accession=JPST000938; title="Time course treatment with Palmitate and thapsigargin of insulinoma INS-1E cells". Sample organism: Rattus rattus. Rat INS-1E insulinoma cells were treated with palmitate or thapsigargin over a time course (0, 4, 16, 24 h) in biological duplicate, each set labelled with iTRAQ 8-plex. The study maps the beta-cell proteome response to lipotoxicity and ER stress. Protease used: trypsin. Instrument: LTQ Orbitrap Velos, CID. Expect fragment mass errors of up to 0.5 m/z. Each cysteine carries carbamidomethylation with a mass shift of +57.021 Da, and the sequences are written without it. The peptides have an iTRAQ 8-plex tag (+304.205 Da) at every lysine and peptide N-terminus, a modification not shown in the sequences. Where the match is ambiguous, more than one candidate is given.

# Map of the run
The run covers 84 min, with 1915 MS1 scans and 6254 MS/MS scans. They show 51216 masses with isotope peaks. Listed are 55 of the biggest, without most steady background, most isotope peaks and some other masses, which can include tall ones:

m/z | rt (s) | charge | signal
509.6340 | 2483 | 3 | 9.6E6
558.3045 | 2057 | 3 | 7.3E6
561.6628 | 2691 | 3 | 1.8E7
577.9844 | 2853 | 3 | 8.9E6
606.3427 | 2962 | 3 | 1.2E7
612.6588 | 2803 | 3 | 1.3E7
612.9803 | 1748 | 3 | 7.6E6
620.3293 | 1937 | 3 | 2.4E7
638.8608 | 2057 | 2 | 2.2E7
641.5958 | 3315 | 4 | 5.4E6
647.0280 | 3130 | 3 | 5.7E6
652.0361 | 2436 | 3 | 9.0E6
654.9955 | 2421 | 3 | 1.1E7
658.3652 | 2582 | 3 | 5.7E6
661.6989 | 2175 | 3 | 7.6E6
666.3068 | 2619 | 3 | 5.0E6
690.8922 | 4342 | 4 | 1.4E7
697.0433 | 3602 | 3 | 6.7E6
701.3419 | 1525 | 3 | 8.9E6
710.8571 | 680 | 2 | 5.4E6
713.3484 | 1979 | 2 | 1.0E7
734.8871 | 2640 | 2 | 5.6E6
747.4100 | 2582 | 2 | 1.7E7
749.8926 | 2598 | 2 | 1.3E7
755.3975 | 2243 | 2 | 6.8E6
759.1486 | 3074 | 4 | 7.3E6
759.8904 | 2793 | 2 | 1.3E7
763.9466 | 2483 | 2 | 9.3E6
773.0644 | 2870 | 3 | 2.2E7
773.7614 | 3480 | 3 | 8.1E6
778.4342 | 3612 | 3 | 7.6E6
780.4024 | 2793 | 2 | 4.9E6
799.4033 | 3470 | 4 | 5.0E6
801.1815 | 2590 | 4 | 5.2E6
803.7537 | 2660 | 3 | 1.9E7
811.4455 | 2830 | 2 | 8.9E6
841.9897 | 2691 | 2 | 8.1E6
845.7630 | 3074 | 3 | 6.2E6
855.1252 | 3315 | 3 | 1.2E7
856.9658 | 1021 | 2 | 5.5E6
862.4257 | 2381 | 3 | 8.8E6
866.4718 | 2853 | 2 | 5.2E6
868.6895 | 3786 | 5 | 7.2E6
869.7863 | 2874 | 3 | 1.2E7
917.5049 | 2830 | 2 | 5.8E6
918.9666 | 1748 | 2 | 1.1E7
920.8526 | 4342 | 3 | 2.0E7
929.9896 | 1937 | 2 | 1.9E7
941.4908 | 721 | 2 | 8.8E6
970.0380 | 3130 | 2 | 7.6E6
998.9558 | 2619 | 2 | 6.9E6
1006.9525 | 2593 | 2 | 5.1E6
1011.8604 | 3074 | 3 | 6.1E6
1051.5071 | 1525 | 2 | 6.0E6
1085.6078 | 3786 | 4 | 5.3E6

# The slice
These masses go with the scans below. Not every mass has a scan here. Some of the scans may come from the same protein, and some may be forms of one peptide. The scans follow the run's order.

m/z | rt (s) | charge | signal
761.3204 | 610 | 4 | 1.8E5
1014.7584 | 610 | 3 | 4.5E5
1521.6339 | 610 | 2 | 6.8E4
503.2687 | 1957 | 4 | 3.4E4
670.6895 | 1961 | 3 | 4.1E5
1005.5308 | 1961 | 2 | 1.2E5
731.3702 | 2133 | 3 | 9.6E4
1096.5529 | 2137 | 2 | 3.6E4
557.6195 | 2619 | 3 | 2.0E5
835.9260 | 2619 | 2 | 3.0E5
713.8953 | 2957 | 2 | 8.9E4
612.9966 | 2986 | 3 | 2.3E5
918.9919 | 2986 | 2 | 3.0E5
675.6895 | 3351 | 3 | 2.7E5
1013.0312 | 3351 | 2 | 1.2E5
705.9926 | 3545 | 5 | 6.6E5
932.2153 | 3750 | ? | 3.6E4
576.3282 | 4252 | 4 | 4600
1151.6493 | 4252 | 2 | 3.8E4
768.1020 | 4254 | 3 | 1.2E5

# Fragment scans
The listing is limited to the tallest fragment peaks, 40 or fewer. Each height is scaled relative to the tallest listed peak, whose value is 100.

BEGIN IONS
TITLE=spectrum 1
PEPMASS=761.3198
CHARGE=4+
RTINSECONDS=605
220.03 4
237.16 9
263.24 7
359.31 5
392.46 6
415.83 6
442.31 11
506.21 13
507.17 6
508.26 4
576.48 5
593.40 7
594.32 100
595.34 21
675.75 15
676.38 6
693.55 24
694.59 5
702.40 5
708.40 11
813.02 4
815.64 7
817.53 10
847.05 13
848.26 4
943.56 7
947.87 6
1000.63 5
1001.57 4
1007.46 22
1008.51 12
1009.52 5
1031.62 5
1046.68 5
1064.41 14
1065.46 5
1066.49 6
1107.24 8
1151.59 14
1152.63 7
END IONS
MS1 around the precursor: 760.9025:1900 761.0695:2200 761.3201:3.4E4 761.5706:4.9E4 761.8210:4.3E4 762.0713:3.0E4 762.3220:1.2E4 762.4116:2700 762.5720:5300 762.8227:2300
Peaks accounted for: 359.31 [y3], 392.46 [b1], 415.83 [b5^2], 506.21 [y4], 507.17 [y4 isotope], 594.32 [b3], 595.34 [b3 isotope], 675.75 [b11^2], 693.55 [b4], 694.59 [b4 isotope], 708.40 [y6], 847.05 [y16^2], 947.87 [y18^2], 1007.46 [y9], 1008.51 [y9 isotope], 1064.41 [y10], 1065.46 [y10 isotope], 1107.24 [y22^2], 1151.59 [y11], 1152.63 [y11 isotope]
Peptide: SSDVHSSGSSDAHM(ox)DASGPSDSDM(ox)PSR
Certainty: 0.99
From: U2 snRNP-associated SURP motif-containing protein (U2surp, A0A8I5ZXP5, Rattus norvegicus)

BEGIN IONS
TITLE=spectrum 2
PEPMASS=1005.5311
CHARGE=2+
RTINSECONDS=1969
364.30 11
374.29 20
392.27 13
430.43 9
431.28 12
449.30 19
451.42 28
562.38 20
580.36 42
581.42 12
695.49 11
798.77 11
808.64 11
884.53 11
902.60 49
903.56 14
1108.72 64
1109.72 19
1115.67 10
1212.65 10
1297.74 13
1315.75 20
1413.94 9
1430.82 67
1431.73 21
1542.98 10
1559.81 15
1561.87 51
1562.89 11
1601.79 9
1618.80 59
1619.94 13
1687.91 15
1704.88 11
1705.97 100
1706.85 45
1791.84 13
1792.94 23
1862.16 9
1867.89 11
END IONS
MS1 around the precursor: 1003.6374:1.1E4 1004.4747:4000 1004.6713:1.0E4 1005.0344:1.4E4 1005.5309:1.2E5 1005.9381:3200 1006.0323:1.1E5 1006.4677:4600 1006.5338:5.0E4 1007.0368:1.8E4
Peaks accounted for: 364.30 [a1], 392.27 [b1], 431.28 [b2-H2O], 449.30 [b2], 451.42 [y1], 562.38 [y2-H2O], 580.36 [y2], 581.42 [y2 isotope], 695.49 [y3], 808.64 [y4], 884.53 [b7-H2O], 902.60 [b7], 903.56 [b7 isotope], 1108.72 [y7], 1109.72 [y7 isotope], 1115.67 [b9], 1297.74 [b11-H2O], 1315.75 [b11], 1430.82 [b12], 1431.73 [b12 isotope], 1559.81 [b13], 1561.87 [y12], 1562.89 [y12 isotope], 1601.79 [y13-NH3], 1618.80 [y13], 1619.94 [y13 isotope]
Peptide: SGPPSGDVNSLDEK
Certainty: 0.99
From: A-kinase anchor protein 13 (Akap13, F1M3G7, Rattus norvegicus)

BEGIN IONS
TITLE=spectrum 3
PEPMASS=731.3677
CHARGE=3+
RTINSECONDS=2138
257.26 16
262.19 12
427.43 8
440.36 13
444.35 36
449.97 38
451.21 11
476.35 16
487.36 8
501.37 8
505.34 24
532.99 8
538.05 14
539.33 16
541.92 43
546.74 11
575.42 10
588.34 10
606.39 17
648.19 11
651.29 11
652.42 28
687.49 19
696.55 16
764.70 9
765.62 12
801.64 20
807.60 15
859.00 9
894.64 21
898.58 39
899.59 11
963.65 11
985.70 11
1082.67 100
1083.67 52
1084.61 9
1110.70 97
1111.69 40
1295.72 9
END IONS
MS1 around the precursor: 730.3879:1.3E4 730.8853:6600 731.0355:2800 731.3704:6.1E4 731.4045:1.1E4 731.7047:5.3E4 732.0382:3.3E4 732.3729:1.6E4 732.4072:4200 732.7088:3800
Peaks accounted for: 262.19 [y2], 449.97 [y8^2], 476.35 [y4], 487.36 [b2-H2O], 505.34 [b2], 532.99 [y10-H2O^2], 541.92 [y10^2], 575.42 [y5], 606.39 [b3 or y11^2], 648.19 [b11^2], 687.49 [b12-H2O^2 or y6-NH3], 696.55 [b12^2], 801.64 [y7], 807.60 [b6], 859.00 [b15^2], 894.64 [b7], 898.58 [y8], 899.59 [y8 isotope], 963.65 [b8-H2O], 985.70 [y9], 1082.67 [y10], 1083.67 [y10 isotope], 1110.70 [b9], 1111.69 [b9 isotope]
Peptide: TVTSGGSSEPSPPEVDVSR
Certainty: 0.99
From: F-box protein 38 (Fbxo38, D3ZIK8, Rattus norvegicus)

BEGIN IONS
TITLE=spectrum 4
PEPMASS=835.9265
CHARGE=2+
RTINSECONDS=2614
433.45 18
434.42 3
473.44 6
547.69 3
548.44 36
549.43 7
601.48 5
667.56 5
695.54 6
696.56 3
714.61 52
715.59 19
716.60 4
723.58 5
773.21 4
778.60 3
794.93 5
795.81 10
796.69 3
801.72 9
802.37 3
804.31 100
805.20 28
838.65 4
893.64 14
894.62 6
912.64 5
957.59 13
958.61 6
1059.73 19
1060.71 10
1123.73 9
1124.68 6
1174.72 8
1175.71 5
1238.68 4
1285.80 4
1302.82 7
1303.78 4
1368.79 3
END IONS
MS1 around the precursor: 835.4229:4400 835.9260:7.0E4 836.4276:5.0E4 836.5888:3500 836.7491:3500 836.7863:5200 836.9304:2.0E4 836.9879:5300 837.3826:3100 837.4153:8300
Peaks accounted for: 433.45 [b1], 434.42 [b1 isotope], 473.44 [y4], 548.44 [b2], 549.43 [b2 isotope], 601.48 [y5], 667.56 [a3], 695.54 [b3], 714.61 [y6], 715.59 [y6 isotope], 957.59 [b5], 1123.73 [y9], 1124.68 [y9 isotope]
Peptide: QDFM(ox)DLQGQLR
Certainty: 0.99
From: Carnitine O-acetyltransferase (Crat, Q704S8, Rattus norvegicus)

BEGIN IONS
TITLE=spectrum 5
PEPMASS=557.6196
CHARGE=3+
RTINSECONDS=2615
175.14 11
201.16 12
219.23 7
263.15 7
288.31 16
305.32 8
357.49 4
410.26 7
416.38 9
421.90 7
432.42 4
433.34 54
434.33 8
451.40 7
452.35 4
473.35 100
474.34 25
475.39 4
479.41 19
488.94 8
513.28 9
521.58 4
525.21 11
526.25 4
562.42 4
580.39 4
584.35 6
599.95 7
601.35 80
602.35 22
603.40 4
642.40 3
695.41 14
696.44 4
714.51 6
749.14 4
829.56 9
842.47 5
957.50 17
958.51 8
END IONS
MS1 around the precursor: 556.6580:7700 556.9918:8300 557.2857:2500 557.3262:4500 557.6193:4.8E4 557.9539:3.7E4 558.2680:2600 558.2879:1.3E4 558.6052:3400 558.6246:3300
The same neutral mass as scan 4, at another charge and at about the same time. Recurring here: that scan's b1, b3, b5, y4, y5 and y6.
Peaks accounted for: 175.14 [y1], 288.31 [y2], 416.38 [y3], 433.34 [b1], 434.33 [b1 isotope], 473.35 [y4], 474.34 [y4 isotope], 479.41 [b5^2], 488.94 [y8^2], 562.42 [y9^2], 584.35 [y5-NH3], 599.95 [b7^2], 601.35 [y5], 602.35 [y5 isotope], 695.41 [b3], 696.44 [b3 isotope], 714.51 [y6], 749.14 [b10^2], 829.56 [y7], 842.47 [b4], 957.50 [b5]
Peptide: QDFM(ox)DLQGQLR
Certainty: 0.99
From: Carnitine O-acetyltransferase (Crat, Q704S8, Rattus norvegicus)

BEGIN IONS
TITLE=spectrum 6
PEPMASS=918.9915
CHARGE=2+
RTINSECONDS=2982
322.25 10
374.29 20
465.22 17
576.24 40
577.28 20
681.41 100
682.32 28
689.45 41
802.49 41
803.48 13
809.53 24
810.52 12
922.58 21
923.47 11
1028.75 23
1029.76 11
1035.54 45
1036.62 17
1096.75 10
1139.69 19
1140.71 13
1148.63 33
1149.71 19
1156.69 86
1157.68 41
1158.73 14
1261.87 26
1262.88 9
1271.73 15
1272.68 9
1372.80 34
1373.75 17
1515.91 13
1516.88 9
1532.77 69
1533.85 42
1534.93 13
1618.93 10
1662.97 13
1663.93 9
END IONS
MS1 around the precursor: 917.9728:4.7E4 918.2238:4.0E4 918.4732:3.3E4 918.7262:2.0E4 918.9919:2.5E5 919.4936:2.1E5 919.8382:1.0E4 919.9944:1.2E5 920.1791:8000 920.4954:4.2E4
Peaks accounted for: 374.29 [y3-NH3], 465.22 [b1], 576.24 [y5], 577.28 [y5 isotope], 681.41 [b3], 682.32 [b3 isotope], 689.45 [y6], 802.49 [y7], 803.48 [y7 isotope], 809.53 [b4], 810.52 [b4 isotope], 922.58 [b5], 923.47 [b5 isotope], 1028.75 [y9], 1029.76 [y9 isotope], 1035.54 [b6], 1036.62 [b6 isotope], 1139.69 [y10-NH3], 1140.71 [y10-NH3 isotope], 1148.63 [b7], 1149.71 [b7 isotope], 1156.69 [y10], 1157.68 [y10 isotope], 1261.87 [b8], 1262.88 [b8 isotope], 1271.73 [y11], 1272.68 [y11 isotope], 1372.80 [y12], 1373.75 [y12 isotope], 1662.97 [b12], 1663.93 [b12 isotope]
Peptide: CTDQLLLLGQTDR
Certainty: 0.99
From: WD repeat domain 11 (Wdr11, A0A8I6ACB1, Rattus norvegicus)

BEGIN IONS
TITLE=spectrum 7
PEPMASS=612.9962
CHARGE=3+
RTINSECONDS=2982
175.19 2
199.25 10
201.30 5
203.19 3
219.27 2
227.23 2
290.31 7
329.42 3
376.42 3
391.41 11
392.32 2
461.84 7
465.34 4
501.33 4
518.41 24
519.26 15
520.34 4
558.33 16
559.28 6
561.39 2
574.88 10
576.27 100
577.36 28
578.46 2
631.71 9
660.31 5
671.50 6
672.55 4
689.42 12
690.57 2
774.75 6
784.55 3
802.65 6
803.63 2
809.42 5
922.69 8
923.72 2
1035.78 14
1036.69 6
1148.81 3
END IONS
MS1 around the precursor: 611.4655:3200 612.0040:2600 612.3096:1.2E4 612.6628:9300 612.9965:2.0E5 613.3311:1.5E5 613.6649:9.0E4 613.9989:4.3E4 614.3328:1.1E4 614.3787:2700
The same neutral mass as scan 6, in a different charge state and at about the same time. Shared peaks include that scan's b1, b4, b5, b6, b7, y5, y6 and y7.
Peaks accounted for: 175.19 [y1], 290.31 [y2], 391.41 [y3], 392.32 [y3 isotope], 465.34 [b1], 501.33 [y4-H2O], 518.41 [b6^2], 558.33 [y5-H2O], 574.88 [b7^2], 576.27 [y5], 577.36 [y5 isotope], 631.71 [b8^2], 660.31 [b9^2], 671.50 [y6-H2O], 689.42 [y6], 690.57 [y6 isotope], 774.75 [b11^2], 784.55 [y7-H2O], 802.65 [y7], 803.63 [y7 isotope], 809.42 [b4], 922.69 [b5], 923.72 [b5 isotope], 1035.78 [b6], 1036.69 [b6 isotope], 1148.81 [b7]
Peptide: CTDQLLLLGQTDR
Certainty: 0.99
From: WD repeat domain 11 (Wdr11, A0A8I6ACB1, Rattus norvegicus)

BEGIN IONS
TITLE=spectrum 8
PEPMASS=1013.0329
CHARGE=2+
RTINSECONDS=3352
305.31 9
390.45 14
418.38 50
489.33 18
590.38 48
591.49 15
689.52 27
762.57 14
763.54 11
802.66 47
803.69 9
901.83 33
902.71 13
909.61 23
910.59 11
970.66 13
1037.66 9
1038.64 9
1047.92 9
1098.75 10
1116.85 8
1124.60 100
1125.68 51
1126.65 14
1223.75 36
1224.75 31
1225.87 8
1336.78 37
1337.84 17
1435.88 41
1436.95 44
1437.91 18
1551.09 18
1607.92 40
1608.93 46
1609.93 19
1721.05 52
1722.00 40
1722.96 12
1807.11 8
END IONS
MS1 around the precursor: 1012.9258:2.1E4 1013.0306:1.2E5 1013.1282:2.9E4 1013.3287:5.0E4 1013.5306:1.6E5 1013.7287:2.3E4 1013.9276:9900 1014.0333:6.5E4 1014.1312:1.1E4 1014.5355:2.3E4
Peaks accounted for: 390.45 [a1], 418.38 [b1], 489.33 [y4], 590.38 [b3], 591.49 [b3 isotope], 689.52 [b4], 762.57 [y7], 802.66 [b5], 803.69 [b5 isotope], 901.83 [b6], 902.71 [b6 isotope], 909.61 [y8], 910.59 [y8 isotope], 970.66 [b7-H2O], 1037.66 [y9], 1098.75 [b8-H2O], 1116.85 [b8], 1124.60 [y10], 1125.68 [y10 isotope], 1223.75 [y11], 1224.75 [y11 isotope], 1336.78 [y12], 1337.84 [y12 isotope], 1435.88 [y13], 1436.95 [y13 isotope], 1607.92 [y15], 1608.93 [y15 isotope]
Peptide: IGDVLVSQFSGENAER
Certainty: 0.99
From: A-kinase anchor protein 13 (Akap13, F1M3G7, Rattus norvegicus)

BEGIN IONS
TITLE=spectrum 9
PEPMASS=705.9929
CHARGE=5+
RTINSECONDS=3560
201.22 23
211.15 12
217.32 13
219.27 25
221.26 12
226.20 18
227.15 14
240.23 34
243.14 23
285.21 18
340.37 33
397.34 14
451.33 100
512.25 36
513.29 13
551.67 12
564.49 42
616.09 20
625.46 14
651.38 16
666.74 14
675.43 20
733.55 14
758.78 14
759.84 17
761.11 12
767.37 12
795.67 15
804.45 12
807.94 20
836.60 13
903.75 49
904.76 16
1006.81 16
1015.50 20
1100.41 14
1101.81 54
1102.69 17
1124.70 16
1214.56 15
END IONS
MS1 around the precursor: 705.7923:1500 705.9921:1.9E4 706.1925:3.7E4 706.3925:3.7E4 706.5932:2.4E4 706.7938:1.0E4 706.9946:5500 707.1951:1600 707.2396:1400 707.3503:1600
Peaks accounted for: 226.20 [y1^2], 451.33 [y1], 551.67 [y7^2], 564.49 [y2], 675.43 [y3-H2O], 903.75 [y5], 904.76 [y5 isotope], 1101.81 [y7], 1102.69 [y7 isotope]
Peptide: IHISDVM(ox)ATDLPGLEDLGVQPTPLELK
Certainty: 0.60
From: NADH dehydrogenase [ubiquinone] 1 alpha subcomplex subunit 9, mitochondrial (Ndufa9, Q5BK63, Rattus norvegicus), if the peptide is right

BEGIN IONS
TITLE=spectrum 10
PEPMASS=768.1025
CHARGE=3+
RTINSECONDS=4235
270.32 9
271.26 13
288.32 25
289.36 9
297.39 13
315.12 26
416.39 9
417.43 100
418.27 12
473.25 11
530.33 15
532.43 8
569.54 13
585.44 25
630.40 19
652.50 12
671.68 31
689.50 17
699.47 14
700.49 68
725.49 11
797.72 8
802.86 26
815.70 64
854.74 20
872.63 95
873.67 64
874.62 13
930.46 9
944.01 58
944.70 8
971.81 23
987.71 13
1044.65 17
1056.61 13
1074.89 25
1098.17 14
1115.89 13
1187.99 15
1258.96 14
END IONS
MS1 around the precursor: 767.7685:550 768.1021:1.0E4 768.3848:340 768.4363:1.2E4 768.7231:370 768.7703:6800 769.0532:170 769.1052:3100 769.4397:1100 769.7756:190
Peaks accounted for: 270.32 [y2-H2O], 271.26 [y2-NH3], 288.32 [y2], 417.43 [y3], 418.27 [y3 isotope], 530.33 [y4], 671.68 [b11-H2O^2 or b4-H2O], 689.50 [b4], 700.49 [y6], 797.72 [y7-H2O], 815.70 [y7], 872.63 [y8], 944.01 [b17^2], 987.71 [b7], 1044.65 [y10], 1074.89 [b8], 1115.89 [y11], 1187.99 [b9], 1258.96 [b10]
Peptide: AAELIANSLATAGDGLIELR
Certainty: 0.99
From: Prohibitin 1 (Phb1, P67779, Rattus norvegicus)

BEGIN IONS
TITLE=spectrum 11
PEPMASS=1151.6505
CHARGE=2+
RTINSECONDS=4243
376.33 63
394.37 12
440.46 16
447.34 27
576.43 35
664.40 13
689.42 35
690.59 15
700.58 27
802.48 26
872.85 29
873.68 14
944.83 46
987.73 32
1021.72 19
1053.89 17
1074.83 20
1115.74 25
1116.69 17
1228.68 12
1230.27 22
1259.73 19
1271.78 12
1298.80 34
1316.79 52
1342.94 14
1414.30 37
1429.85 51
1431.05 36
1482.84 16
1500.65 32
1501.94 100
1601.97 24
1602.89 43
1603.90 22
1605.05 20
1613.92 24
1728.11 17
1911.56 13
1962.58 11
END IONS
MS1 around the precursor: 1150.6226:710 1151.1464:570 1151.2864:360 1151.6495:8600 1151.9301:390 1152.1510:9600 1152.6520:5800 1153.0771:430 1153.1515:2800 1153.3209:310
Same neutral mass as scan 10, at another charge and at about the same time. The peaks in common include scan 10's b4, b7, b8, y6, y8 and y11.
Peaks accounted for: 376.33 [b1], 447.34 [b2], 576.43 [b3], 689.42 [b4], 690.59 [b4 isotope], 700.58 [y6], 802.48 [b5], 872.85 [y8], 987.73 [b7], 1074.83 [b8], 1115.74 [y11], 1116.69 [y11 isotope], 1228.68 [y12], 1298.80 [y13-NH3], 1342.94 [b11-NH3], 1429.85 [y14], 1482.84 [y15-H2O], 1500.65 [y15], 1602.89 [b14], 1603.90 [b14 isotope], 1613.92 [y16]
Peptide: AAELIANSLATAGDGLIELR
Certainty: 0.99
From: Prohibitin 1 (Phb1, P67779, Rattus norvegicus)

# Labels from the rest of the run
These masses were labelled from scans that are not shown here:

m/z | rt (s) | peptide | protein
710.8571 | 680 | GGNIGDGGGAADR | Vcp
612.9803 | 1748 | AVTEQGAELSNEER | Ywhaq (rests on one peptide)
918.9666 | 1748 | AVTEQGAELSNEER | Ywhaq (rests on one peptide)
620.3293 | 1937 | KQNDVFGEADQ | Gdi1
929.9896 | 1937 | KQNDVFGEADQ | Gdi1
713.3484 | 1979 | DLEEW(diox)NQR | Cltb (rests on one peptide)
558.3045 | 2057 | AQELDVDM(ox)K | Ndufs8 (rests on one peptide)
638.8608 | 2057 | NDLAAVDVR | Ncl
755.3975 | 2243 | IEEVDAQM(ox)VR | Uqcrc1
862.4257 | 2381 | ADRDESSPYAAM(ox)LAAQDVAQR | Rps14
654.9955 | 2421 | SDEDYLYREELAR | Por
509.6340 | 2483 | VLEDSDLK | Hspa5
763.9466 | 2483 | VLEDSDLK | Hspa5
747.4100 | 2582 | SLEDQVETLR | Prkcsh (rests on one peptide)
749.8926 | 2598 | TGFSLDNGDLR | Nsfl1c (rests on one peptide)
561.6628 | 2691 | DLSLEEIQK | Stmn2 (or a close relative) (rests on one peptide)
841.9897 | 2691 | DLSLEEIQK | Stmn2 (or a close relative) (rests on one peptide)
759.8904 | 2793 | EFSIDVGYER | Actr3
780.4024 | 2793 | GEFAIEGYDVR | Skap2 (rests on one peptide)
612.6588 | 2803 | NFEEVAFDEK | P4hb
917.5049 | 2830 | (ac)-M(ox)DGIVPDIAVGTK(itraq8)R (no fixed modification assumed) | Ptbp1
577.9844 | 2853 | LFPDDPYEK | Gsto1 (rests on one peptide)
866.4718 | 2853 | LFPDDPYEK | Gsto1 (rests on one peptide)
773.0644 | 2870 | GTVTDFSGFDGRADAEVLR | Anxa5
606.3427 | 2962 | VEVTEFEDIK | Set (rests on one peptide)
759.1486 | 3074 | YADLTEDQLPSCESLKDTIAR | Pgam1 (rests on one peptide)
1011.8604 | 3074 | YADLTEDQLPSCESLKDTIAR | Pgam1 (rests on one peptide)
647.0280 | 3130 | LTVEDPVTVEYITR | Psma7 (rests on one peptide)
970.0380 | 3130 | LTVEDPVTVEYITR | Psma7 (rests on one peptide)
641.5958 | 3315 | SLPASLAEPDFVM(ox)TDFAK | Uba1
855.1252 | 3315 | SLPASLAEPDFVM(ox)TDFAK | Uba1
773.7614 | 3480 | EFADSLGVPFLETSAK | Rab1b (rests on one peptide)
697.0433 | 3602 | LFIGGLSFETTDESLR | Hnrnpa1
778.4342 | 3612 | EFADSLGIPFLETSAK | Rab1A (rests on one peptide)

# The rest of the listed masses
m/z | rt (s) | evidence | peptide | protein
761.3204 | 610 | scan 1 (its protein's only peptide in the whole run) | SSDVHSSGSSDAHM(ox)DASGPSDSDM(ox)PSR | U2surp (rests on one peptide)
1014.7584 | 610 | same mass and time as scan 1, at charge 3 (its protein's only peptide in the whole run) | SSDVHSSGSSDAHM(ox)DASGPSDSDM(ox)PSR | U2surp (rests on one peptide)
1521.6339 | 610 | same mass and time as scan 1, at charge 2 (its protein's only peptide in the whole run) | SSDVHSSGSSDAHM(ox)DASGPSDSDM(ox)PSR | U2surp (rests on one peptide)
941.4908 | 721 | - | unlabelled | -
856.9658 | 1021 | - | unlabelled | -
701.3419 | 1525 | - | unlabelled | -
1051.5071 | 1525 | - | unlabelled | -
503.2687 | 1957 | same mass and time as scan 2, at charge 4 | SGPPSGDVNSLDEK | Akap13
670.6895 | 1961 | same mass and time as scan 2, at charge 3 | SGPPSGDVNSLDEK | Akap13
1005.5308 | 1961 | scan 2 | SGPPSGDVNSLDEK | Akap13
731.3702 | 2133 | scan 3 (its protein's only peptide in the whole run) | TVTSGGSSEPSPPEVDVSR | Fbxo38 (rests on one peptide)
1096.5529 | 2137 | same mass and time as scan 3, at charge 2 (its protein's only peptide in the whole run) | TVTSGGSSEPSPPEVDVSR | Fbxo38 (rests on one peptide)
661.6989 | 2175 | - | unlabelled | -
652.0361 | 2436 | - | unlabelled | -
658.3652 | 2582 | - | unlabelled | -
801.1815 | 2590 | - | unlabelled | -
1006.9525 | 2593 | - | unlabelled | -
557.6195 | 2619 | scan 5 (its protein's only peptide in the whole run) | QDFM(ox)DLQGQLR | Crat (rests on one peptide)
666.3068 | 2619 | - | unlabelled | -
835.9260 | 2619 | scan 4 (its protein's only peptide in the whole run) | QDFM(ox)DLQGQLR | Crat (rests on one peptide)
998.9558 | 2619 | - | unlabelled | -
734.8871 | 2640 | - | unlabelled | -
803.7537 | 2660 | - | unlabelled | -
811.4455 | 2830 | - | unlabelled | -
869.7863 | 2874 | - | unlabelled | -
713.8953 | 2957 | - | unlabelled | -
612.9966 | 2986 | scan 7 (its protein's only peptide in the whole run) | CTDQLLLLGQTDR | Wdr11 (rests on one peptide)
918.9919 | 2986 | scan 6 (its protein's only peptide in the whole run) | CTDQLLLLGQTDR | Wdr11 (rests on one peptide)
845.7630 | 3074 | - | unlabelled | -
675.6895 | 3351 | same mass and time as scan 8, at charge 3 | IGDVLVSQFSGENAER | Akap13
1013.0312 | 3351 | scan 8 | IGDVLVSQFSGENAER | Akap13
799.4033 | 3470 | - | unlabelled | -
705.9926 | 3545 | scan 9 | IHISDVM(ox)ATDLPGLEDLGVQPTPLELK (uncertain) | Ndufa9, if the peptide is right
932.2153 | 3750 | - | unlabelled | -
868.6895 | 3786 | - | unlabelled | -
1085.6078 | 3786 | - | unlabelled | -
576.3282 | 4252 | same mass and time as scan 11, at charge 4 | AAELIANSLATAGDGLIELR | Phb1
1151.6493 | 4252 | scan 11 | AAELIANSLATAGDGLIELR | Phb1
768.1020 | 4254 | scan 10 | AAELIANSLATAGDGLIELR | Phb1
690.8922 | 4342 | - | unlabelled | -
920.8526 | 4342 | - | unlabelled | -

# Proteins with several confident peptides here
- Scans 2 and 8: 2 peptides of A-kinase anchor protein 13 (Akap13, F1M3G7, Rattus norvegicus). These scans cover residues 122-135 and 2039-2054 of its 2760 residues.